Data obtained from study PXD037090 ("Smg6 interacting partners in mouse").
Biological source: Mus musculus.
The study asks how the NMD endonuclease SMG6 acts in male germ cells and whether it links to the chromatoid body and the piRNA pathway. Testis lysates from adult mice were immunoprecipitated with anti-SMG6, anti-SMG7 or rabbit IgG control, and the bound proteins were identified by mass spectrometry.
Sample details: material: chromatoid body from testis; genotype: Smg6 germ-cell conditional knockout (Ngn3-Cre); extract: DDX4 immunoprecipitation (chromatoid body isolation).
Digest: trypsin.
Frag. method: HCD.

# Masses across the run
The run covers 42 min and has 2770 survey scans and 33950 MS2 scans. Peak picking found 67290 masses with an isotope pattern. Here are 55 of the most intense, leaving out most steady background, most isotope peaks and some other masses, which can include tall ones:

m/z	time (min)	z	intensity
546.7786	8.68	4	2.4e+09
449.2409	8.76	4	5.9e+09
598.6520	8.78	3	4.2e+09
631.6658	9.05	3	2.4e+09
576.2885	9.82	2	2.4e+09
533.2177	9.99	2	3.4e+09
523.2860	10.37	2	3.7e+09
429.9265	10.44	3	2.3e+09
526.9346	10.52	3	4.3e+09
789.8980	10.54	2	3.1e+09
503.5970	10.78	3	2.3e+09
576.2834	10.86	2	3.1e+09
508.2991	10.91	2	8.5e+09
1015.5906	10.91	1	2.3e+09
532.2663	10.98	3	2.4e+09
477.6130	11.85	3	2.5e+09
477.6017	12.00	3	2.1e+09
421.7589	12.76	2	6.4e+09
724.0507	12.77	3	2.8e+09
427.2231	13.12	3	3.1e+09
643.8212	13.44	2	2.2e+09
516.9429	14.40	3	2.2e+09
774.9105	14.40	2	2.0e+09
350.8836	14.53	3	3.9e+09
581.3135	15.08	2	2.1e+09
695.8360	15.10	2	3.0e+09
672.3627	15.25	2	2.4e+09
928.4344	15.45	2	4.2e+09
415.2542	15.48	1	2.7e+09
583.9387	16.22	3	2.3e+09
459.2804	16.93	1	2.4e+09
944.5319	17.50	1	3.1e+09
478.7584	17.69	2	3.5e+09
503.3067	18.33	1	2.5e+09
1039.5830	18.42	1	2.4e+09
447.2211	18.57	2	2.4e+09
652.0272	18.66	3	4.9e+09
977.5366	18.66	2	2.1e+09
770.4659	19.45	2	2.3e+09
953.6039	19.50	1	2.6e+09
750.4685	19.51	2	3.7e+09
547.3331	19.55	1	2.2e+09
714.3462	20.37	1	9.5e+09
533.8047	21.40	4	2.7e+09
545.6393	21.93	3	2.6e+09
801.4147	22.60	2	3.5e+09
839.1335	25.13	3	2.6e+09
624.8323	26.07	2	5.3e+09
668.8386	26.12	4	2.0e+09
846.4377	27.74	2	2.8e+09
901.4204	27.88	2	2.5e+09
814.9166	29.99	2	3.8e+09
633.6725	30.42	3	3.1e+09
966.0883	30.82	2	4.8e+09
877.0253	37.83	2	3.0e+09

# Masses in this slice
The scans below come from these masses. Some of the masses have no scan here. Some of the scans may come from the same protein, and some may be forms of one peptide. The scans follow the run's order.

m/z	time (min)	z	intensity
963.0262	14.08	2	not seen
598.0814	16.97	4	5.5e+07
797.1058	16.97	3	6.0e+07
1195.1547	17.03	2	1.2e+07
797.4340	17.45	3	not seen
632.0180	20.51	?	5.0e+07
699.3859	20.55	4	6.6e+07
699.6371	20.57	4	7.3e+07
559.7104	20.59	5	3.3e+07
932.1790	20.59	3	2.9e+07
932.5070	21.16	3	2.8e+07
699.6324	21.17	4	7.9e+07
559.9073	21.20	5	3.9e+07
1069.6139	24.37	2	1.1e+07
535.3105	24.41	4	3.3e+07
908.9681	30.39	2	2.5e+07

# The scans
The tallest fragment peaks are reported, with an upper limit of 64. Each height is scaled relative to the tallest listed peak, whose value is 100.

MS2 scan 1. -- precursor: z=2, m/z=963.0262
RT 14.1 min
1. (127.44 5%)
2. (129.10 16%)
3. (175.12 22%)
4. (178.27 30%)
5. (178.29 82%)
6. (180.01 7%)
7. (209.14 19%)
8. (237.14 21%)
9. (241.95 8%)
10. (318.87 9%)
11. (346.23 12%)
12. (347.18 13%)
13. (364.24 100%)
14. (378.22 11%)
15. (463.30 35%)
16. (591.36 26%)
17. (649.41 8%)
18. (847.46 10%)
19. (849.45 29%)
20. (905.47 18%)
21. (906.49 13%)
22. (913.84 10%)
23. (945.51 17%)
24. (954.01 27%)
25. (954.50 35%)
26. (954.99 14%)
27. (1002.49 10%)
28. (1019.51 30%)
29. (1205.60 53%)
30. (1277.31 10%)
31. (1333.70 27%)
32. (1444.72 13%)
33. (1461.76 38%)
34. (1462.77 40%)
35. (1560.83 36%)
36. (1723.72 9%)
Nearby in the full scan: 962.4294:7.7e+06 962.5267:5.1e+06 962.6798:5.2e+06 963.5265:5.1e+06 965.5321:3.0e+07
Peaks accounted for:
- 175.12: y1
- 209.14: internal HV-CO
- 237.14: internal HV
- 346.23: b3-H2O
- 364.24: b3
- 463.30: b4
- 591.36: b5
- 849.45: y14++
- 905.47: y8
- 954.01: precursor-NH3++
- 954.50: precursor-NH3++ isotope
- 1002.49: y9-NH3
- 1019.51: y9
- 1205.60: y10
- 1333.70: b11
- 1444.72: y12-NH3
- 1461.76: y12
- 1462.77: y12 isotope
- 1560.83: y13
Sequence: LIHVQKWNGQETTLTR isolated at M+1
ID confidence: 0.99
Runners-up: none in contention

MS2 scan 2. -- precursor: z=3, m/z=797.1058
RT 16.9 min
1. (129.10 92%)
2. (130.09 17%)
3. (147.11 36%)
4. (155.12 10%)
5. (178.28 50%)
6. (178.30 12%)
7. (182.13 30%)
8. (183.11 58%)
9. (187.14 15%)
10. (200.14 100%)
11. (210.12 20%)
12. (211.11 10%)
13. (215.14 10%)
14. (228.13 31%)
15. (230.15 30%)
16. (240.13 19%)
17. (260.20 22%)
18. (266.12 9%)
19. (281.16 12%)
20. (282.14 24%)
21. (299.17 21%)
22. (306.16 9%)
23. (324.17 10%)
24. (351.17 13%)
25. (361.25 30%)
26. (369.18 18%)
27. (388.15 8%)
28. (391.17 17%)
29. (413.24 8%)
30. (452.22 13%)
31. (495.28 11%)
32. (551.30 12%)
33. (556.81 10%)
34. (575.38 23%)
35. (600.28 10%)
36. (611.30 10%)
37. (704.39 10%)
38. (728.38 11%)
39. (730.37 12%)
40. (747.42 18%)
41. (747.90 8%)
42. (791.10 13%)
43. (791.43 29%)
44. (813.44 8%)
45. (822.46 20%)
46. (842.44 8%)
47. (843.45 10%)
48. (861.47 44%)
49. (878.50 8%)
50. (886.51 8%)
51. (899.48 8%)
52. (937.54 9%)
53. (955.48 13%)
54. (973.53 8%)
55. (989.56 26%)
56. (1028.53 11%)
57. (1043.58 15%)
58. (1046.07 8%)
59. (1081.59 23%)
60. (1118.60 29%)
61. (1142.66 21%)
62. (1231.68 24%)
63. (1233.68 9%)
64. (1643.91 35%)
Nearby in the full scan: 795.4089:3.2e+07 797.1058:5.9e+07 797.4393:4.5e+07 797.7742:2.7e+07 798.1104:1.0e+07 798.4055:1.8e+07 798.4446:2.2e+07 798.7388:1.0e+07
Peaks accounted for:
- 129.10: y1-H2O
- 130.09: y1-NH3
- 147.11: y1
- 187.14: internal TI-CO
- 200.14: a2
- 210.12: b2-H2O
- 211.11: b2-NH3
- 215.14: internal TI
- 228.13: b2
- 230.15: internal TK
- 260.20: y2
- 281.16: b3-H2O
- 282.14: b3-NH3
- 299.17: b3
- 361.25: y3
- 369.18: b4-NH3
- 388.15: internal NGDT
- 391.17: internal ASMT
- 413.24: internal PTTI
- 495.28: y9++
- 551.30: y10-NH3++
- 575.38: y5
- 600.28: b6-H2O
- 728.38: b7-H2O
- 747.42: y7
- 791.10: precursor-H2O+++
- 791.43: precursor-NH3+++
- 822.46: y15++
- 861.47: y8
- 886.51: y16++
- 989.56: y9
- 1046.07: y19++
- 1081.59: y20++
- 1118.60: y10
- 1231.68: y11
- 1643.91: y15
Sequence: QVASMTKPTTIIEKNGDTITIK
ID confidence: 0.99
Runners-up: none in contention

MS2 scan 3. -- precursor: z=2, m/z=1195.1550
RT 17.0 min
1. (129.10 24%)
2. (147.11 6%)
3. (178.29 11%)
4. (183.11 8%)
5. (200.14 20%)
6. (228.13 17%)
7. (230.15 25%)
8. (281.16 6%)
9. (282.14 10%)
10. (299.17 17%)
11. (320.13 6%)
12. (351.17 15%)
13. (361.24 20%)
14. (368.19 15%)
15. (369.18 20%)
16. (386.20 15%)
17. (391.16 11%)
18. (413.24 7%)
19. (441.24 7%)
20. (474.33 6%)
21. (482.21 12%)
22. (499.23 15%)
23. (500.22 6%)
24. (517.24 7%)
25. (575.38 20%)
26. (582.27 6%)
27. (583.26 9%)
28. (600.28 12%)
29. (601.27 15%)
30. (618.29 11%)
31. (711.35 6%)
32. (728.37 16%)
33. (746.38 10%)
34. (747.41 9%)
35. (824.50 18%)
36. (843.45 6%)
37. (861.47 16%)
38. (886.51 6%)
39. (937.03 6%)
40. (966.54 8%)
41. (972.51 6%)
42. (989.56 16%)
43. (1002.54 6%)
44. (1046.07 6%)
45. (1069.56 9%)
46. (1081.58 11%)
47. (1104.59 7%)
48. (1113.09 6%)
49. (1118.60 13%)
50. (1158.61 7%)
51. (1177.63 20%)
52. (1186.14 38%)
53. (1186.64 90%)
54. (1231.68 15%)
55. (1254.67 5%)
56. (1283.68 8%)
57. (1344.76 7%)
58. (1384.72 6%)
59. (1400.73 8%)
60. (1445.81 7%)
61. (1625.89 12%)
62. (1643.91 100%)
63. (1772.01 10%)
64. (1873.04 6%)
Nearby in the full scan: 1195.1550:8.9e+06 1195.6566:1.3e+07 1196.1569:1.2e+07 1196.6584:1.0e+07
Same neutral mass as scan 2, in a different charge state and at about the same time. Shared peaks include scan 2's y8, y9, y10, y11, y15, y16++, y19++ and y20++.
Peaks accounted for:
- 129.10: y1-H2O
- 147.11: y1
- 200.14: a2
- 228.13: b2
- 230.15: internal TK
- 281.16: b3-H2O
- 282.14: b3-NH3
- 299.17: b3
- 320.13: internal SMT
- 361.24: y3
- 368.19: b4-H2O
- 369.18: b4-NH3
- 386.20: b4
- 391.16: internal ASMT
- 413.24: internal PTTI
- 474.33: y4
- 499.23: b5-H2O
- 500.22: b5-NH3
- 517.24: b5
- 575.38: y5
- 600.28: b6-H2O
- 601.27: b6-NH3
- 618.29: b6
- 728.37: b7-H2O
- 746.38: b7
- 747.41: y7
- 843.45: b8
- 861.47: y8
- 886.51: y16++
- 937.03: y17++
- 989.56: y9
- 1002.54: y18++
- 1046.07: y19++
- 1081.58: y20++
- 1113.09: b21-H2O++
- 1118.60: y10
- 1158.61: b11
- 1186.14: precursor-H2O++
- 1186.64: precursor-NH3++
- 1231.68: y11
- 1254.67: b12-NH3
- 1344.76: y12
- 1400.73: b13
- 1445.81: y13
- 1625.89: y15-H2O
- 1643.91: y15
- 1772.01: y16
- 1873.04: y17
Sequence: QVASMTKPTTIIEKNGDTITIK
ID confidence: 0.99
Runners-up: none in contention

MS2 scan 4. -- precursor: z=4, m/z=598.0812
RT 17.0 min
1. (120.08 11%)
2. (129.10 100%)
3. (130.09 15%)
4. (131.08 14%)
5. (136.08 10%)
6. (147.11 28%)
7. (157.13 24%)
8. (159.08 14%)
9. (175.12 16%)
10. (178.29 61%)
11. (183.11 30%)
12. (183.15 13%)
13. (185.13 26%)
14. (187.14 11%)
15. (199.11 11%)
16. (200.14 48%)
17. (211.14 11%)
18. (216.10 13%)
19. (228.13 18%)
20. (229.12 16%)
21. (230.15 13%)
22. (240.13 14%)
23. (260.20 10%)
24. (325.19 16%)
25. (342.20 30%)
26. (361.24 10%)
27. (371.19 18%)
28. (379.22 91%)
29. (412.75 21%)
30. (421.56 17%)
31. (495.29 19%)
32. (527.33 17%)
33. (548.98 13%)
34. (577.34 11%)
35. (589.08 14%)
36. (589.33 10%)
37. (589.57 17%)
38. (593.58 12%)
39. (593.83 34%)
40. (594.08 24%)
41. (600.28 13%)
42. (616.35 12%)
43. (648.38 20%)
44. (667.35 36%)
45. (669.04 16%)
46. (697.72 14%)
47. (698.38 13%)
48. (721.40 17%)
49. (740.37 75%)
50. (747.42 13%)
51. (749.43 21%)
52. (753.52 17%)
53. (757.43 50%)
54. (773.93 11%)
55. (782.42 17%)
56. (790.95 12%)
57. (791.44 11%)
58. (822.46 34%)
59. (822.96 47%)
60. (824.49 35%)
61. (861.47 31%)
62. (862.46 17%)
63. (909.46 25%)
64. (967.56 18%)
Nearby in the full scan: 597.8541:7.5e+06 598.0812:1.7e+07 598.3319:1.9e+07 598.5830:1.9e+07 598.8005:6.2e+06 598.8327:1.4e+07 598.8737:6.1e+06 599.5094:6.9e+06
The same neutral mass as scan 2, in a different charge state and at about the same time. Recurring here: scan 2's b2, y1, y2, y3, y7, y8, y9++ and y15++.
Peaks accounted for:
- 129.10: y1-H2O
- 130.09: y1-NH3
- 147.11: y1
- 200.14: a2
- 228.13: b2
- 260.20: y2
- 361.24: y3
- 495.29: y9++
- 593.58: precursor-H2O++++
- 593.83: precursor-NH3++++
- 594.08: precursor-NH3++++ isotope
- 600.28: b6-H2O
- 616.35: y11++
- 697.72: y19+++
- 721.40: y20+++
- 747.42: y7
- 773.93: y14++
- 822.46: y15++
- 822.96: y15++ isotope
- 861.47: y8
Sequence: QVASMTKPTTIIEKNGDTITIK
ID confidence: 0.99
Runners-up: none in contention

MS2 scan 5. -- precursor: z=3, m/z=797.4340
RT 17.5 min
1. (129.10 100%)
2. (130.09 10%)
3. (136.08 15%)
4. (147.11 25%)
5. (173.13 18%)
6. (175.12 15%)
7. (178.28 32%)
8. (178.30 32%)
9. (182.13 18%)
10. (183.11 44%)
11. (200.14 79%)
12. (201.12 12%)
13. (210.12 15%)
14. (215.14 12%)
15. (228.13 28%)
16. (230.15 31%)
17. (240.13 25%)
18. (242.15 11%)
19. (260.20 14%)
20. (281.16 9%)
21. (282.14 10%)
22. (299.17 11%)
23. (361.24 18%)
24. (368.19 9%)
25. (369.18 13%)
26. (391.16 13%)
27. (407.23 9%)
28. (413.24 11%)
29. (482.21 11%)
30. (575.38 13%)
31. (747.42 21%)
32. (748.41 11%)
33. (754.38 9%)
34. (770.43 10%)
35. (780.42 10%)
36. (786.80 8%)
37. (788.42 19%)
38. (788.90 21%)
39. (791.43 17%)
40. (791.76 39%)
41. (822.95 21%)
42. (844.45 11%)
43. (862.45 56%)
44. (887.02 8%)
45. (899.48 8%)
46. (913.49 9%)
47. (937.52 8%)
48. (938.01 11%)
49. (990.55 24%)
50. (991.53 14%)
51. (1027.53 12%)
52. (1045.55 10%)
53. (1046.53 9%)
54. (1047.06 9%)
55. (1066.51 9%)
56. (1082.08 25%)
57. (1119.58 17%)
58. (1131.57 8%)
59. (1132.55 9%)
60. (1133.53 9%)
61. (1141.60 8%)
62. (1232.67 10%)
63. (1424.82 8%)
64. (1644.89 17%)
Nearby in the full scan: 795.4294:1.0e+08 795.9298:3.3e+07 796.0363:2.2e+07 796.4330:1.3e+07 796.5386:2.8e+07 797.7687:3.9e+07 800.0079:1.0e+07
Against scan 4, this peptide measures about 0.98 Da heavier. Recurring here: that scan's b2, y1, y2, y3 and y7. Shifted by that mass, divided by the ion's charge: that scan's y8 to 862.45, y15++ to 822.95.
Peaks accounted for:
- 129.10: y1-H2O
- 130.09: y1-NH3
- 147.11: y1
- 200.14: a2
- 210.12: b2-H2O
- 215.14: internal TI
- 228.13: b2
- 230.15: internal TK
- 260.20: y2
- 281.16: b3-H2O
- 282.14: b3-NH3
- 299.17: b3
- 361.24: y3
- 368.19: b4-H2O
- 369.18: b4-NH3
- 391.16: internal ASMT
- 413.24: internal PTTI
- 575.38: y5
- 747.42: y7
- 791.43: precursor-H2O+++
- 791.76: precursor-NH3+++
- 822.95: y15++
- 844.45: y8-H2O
- 862.45: y8
- 887.02: y16++
- 937.52: y17++
- 990.55: y9
- 1027.53: b10-H2O
- 1045.55: b10
- 1082.08: y20++
- 1119.58: y10
- 1141.60: b11-NH3
- 1232.67: y11
- 1644.89: y15
Sequence: QVASMTKPTTIIEKN[Deamidated]GDTITIK
ID confidence: 0.95
Runners-up: none in contention

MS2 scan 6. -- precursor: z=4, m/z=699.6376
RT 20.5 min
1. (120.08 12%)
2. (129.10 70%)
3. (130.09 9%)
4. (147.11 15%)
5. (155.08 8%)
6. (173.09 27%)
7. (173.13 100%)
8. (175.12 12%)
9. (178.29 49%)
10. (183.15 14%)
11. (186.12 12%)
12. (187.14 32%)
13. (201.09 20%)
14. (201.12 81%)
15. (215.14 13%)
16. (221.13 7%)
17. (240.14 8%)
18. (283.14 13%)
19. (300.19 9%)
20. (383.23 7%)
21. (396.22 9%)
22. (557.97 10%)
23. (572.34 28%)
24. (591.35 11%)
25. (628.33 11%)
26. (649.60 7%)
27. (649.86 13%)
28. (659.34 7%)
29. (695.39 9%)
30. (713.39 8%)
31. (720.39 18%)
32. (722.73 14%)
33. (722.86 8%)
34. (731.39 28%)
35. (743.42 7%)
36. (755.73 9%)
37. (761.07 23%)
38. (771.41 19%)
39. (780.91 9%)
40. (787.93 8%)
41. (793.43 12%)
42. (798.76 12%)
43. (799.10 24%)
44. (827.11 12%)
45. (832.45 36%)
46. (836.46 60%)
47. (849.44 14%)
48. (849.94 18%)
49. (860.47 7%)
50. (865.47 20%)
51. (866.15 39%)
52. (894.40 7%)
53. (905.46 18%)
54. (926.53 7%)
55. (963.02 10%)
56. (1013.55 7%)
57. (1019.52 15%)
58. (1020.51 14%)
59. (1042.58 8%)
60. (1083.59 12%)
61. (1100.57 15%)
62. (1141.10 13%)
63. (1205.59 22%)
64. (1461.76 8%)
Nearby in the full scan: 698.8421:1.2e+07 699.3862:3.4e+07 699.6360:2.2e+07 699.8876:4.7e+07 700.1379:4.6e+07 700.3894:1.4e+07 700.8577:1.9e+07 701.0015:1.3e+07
Peaks accounted for:
- 173.13: a2
- 175.12: y1
- 186.12: y3-H2O++
- 187.14: internal TL-CO
- 201.12: b2
- 215.14: internal TL
- 300.19: b3
- 383.23: b4-H2O
- 591.35: y5
- 720.39: y6
- 722.73: y19+++
- 722.86: y12-NH3++
- 731.39: y12++
- 761.07: y20+++
- 780.91: y13++
- 798.76: y21+++
- 799.10: y21+++ isotope
- 832.45: y22+++
- 849.44: y14++
- 849.94: y14++ isotope
- 865.47: y23+++
- 905.46: y8
- 1019.52: y9
- 1083.59: y19++
- 1141.10: y20++
- 1205.59: y10
- 1461.76: y12
Sequence: SLVTLDGGKLIHVQKWNGQETTLTR isolated at M+1
ID confidence: 0.99
Runners-up: none in contention

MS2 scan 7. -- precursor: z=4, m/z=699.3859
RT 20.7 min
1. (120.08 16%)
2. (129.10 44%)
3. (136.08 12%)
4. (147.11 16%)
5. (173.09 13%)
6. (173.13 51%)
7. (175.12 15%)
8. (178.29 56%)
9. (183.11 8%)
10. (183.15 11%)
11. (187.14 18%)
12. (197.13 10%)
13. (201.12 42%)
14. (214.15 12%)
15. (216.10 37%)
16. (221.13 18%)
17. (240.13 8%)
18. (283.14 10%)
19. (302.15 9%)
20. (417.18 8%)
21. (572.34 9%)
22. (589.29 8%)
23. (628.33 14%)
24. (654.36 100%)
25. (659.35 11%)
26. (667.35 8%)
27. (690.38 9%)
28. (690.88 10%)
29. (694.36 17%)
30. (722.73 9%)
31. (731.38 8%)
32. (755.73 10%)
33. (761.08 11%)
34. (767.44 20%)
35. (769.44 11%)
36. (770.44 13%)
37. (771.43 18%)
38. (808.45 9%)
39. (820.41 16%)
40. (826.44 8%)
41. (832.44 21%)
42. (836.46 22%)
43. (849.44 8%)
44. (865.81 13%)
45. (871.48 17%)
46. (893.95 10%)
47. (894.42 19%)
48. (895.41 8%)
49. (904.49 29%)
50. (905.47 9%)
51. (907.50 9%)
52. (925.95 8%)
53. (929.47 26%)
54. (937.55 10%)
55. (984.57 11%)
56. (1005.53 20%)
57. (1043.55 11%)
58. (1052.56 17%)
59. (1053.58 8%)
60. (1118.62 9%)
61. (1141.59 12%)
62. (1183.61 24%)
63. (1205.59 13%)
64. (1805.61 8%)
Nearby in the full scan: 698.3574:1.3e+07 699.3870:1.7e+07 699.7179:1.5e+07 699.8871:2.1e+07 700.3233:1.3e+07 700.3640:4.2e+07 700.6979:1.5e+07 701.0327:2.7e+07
Peaks accounted for:
- 173.13: a2
- 175.12: y1
- 183.11: b2-H2O
- 201.12: b2
- 667.35: y11++
- 722.73: y19+++
- 731.38: y12++
- 761.08: y20+++
- 832.44: y22+++
- 849.44: y14++
- 871.48: b9
- 905.47: y8
- 984.57: b10
- 1205.59: y10
Sequence: SLVTLDGGKLIHVQKWNGQETTLTR
ID confidence: 0.99
Runners-up: none in contention

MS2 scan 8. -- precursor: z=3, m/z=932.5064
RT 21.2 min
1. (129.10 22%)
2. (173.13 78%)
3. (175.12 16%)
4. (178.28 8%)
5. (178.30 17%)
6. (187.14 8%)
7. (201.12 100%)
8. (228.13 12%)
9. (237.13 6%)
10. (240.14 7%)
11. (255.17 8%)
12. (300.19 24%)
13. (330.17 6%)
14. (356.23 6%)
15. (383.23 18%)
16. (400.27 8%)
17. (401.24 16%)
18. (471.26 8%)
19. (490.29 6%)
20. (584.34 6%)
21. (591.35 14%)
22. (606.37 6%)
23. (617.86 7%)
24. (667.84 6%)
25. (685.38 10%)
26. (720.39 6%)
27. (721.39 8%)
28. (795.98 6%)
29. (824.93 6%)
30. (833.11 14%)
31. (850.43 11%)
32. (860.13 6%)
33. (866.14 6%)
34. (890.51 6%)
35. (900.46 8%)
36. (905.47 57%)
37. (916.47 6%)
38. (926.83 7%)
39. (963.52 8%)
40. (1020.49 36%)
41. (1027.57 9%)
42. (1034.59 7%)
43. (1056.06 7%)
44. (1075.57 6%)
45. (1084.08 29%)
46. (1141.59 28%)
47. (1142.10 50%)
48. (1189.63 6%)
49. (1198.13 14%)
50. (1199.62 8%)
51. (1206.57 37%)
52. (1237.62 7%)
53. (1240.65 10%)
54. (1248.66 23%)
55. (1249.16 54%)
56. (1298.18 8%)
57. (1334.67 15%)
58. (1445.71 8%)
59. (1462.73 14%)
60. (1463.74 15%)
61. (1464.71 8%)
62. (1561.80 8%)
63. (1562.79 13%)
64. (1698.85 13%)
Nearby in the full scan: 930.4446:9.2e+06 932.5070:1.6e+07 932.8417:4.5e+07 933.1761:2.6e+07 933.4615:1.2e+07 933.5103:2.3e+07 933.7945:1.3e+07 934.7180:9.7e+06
Against scan 7, this peptide measures about 0.98 Da heavier. The peaks in common include scan 7's b2, y1 and y8. Moved by the same mass, divided by the ion's charge: scan 7's y10 to 1206.57, y11++ to 667.84.
Peaks accounted for:
- 173.13: a2
- 175.12: y1
- 201.12: b2
- 228.13: internal VQ
- 237.13: internal HV
- 300.19: b3
- 330.17: internal TLD
- 356.23: internal VQK
- 383.23: b4-H2O
- 401.24: b4
- 490.29: y4
- 591.35: y5
- 617.86: b12++
- 667.84: y11++
- 720.39: y6
- 905.47: y8
- 926.83: precursor-NH3+++
- 1020.49: y9
- 1075.57: y19-NH3++
- 1084.08: y19++
- 1141.59: y20++
- 1142.10: y20++ isotope
- 1189.63: y21-NH3++
- 1198.13: y21++
- 1206.57: y10
- 1248.66: y22++
- 1249.16: y22++ isotope
- 1298.18: y23++
- 1334.67: y11
- 1445.71: y12-NH3
- 1462.73: y12
- 1463.74: y12 isotope
- 1561.80: y13
- 1562.79: y13 isotope
- 1698.85: y14
Sequence: SLVTLDGGKLIHVQKWN[Deamidated]GQETTLTR
ID confidence: 0.99
Runners-up: none in contention

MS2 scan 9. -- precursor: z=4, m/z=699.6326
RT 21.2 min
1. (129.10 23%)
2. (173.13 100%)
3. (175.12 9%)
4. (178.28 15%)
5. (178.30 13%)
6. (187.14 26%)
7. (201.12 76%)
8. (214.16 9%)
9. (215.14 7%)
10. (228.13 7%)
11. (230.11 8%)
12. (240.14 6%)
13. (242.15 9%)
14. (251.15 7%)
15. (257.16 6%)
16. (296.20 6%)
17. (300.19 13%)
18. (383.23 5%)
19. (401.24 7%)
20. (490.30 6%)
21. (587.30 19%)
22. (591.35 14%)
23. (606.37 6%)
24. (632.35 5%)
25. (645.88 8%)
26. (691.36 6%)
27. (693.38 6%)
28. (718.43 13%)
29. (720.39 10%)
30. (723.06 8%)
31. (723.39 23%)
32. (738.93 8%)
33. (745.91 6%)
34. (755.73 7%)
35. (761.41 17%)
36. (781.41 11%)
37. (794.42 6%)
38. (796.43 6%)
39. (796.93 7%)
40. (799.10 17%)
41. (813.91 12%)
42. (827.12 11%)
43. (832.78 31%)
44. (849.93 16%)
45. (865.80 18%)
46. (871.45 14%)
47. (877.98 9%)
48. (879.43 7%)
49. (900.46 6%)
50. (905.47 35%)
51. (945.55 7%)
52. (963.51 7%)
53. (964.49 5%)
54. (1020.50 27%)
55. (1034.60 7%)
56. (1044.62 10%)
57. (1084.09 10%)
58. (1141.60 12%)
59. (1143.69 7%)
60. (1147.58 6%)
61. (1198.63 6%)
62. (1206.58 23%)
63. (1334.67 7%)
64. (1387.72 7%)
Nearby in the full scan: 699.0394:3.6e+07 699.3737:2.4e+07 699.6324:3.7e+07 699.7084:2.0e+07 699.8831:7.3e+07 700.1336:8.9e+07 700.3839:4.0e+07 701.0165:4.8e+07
The same neutral mass as scan 8, in a different charge state and at about the same time. The peaks in common include scan 8's y5, y6, y8, y9, y10, y11, y19++ and y20++.
Peaks accounted for:
- 173.13: a2
- 175.12: y1
- 187.14: internal TL-CO
- 201.12: b2
- 215.14: internal TL
- 228.13: internal VQ
- 251.15: internal IH
- 257.16: internal QK
- 300.19: b3
- 383.23: b4-H2O
- 401.24: b4
- 490.30: y4
- 591.35: y5
- 720.39: y6
- 723.06: y19+++
- 761.41: y20+++
- 781.41: y13++
- 799.10: y21+++
- 832.78: y22+++
- 849.93: y14++
- 865.80: y23+++
- 905.47: y8
- 1020.50: y9
- 1084.09: y19++
- 1141.60: y20++
- 1206.58: y10
- 1334.67: y11
Sequence: SLVTLDGGKLIHVQKWN[Deamidated]GQETTLTR
ID confidence: 0.99
Runners-up: none in contention

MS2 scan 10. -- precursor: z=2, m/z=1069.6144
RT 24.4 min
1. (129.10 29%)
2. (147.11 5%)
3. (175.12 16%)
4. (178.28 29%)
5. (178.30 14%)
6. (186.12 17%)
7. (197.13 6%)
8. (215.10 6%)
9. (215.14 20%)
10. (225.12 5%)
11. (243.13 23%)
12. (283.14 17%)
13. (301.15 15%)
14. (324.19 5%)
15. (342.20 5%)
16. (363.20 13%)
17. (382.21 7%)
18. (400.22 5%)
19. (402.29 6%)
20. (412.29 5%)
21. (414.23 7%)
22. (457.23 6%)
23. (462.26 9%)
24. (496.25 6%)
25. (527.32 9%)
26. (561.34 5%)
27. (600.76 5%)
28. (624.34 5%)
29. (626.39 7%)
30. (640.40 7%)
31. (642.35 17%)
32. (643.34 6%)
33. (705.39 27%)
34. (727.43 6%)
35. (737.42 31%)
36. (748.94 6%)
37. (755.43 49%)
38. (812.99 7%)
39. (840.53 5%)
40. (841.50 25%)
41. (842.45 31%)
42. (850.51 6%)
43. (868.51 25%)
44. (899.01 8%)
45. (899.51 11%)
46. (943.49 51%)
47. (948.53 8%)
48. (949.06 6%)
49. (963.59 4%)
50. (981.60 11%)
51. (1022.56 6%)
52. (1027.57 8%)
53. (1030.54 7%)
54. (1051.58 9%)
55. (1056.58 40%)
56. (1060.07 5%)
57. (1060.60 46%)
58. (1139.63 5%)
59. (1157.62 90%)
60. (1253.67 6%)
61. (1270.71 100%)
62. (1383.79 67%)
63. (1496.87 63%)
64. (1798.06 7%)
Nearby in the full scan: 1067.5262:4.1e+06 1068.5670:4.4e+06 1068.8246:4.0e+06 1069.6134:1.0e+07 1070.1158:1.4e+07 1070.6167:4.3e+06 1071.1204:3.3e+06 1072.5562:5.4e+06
Peaks accounted for:
- 175.12: y1
- 186.12: internal GK
- 215.10: internal VD
- 215.14: a2
- 225.12: b2-H2O
- 243.13: b2
- 301.15: internal DGK
- 324.19: b3-H2O
- 342.20: b3
- 363.20: y3
- 412.29: internal GKLI
- 414.23: internal DGKL
- 457.23: b4
- 462.26: y4
- 561.34: y5
- 624.34: b6-H2O
- 642.35: b6
- 705.39: y7
- 727.43: a7
- 737.42: b7-H2O
- 748.94: y14++
- 755.43: b7
- 812.99: y15++
- 841.50: y16++
- 842.45: y8
- 850.51: b8-H2O
- 868.51: b8
- 899.01: y17++
- 899.51: y17++ isotope
- 943.49: y9
- 963.59: b9-H2O
- 981.60: b9
- 1056.58: y10
- 1060.60: precursor-H2O++
- 1139.63: y11-H2O
- 1157.62: y11
- 1253.67: y12-NH3
- 1270.71: y12
- 1383.79: y13
- 1496.87: y14
Sequence: ELVDGKLILTLTHGSVVSTR
ID confidence: 0.99
Runners-up: none in contention

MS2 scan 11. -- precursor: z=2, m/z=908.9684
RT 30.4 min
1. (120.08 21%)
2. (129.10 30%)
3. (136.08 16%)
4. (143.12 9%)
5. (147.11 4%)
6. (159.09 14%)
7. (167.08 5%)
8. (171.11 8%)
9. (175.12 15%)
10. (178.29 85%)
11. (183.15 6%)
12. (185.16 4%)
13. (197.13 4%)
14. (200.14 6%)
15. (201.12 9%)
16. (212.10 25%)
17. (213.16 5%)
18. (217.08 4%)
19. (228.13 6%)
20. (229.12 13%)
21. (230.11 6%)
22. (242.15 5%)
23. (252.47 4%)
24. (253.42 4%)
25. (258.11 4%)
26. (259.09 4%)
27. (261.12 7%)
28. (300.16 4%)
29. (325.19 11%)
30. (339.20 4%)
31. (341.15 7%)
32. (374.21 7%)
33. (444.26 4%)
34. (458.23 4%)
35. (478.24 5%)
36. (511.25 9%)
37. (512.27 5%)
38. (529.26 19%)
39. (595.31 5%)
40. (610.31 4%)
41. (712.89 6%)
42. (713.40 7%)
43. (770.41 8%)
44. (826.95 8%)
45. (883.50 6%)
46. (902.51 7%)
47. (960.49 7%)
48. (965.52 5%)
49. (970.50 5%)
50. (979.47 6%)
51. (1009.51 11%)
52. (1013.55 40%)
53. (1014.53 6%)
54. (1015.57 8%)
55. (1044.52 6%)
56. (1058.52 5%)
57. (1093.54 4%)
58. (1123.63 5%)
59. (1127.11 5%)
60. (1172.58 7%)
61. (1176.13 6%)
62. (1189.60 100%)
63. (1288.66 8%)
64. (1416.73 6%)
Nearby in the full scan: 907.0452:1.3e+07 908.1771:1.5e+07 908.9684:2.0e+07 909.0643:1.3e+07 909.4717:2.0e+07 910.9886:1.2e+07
Peaks accounted for:
- 143.12: a2
- 171.11: b2
- 175.12: y1
- 212.10: internal TGA-H2O
- 230.11: internal TGA
- 300.16: b3
- 325.19: internal GAVP
- 339.20: internal PLQ
- 458.23: b5
- 478.24: y4
- 511.25: b6-H2O
- 529.26: b6
- 595.31: y10++
- 610.31: b7-H2O
- 979.47: y8
- 1172.58: y10-NH3
- 1189.60: y10
- 1288.66: y11
- 1416.73: y13
Sequence: AVETGAVPLQMLETAMR
ID confidence: 0.99
Runners-up: none in contention

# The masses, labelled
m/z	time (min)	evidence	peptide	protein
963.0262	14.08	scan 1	LIHVQKWNGQETTLTR isolated at M+1	Fabp3
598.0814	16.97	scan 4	QVASMTKPTTIIEKNGDTITIK	Fabp3
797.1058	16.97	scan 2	QVASMTKPTTIIEKNGDTITIK	Fabp3
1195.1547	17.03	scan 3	QVASMTKPTTIIEKNGDTITIK	Fabp3
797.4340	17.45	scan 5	QVASMTKPTTIIEKN[Deamidated]GDTITIK	Fabp3
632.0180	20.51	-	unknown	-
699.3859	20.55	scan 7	SLVTLDGGKLIHVQKWNGQETTLTR	Fabp3
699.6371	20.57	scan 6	SLVTLDGGKLIHVQKWNGQETTLTR isolated at M+1	Fabp3
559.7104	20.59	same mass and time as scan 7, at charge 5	SLVTLDGGKLIHVQKWNGQETTLTR	Fabp3
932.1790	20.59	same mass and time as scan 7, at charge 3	SLVTLDGGKLIHVQKWNGQETTLTR	Fabp3
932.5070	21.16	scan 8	SLVTLDGGKLIHVQKWN[Deamidated]GQETTLTR	Fabp3
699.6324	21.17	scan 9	SLVTLDGGKLIHVQKWN[Deamidated]GQETTLTR	Fabp3
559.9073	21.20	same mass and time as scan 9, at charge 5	SLVTLDGGKLIHVQKWN[Deamidated]GQETTLTR	Fabp3
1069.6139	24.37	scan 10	ELVDGKLILTLTHGSVVSTR	Fabp3
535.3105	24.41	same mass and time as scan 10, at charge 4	ELVDGKLILTLTHGSVVSTR	Fabp3
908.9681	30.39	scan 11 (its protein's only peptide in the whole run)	AVETGAVPLQMLETAMR	Ttk (rests on one peptide)

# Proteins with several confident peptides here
- Scans 1, 2, 3, 4, 5, 6, 7, 8, 9 and 10: 4 peptides of Fatty acid-binding protein, heart (Fabp3, P11404). These scans cover residues 32-53 and 83-127 of its 133 residues.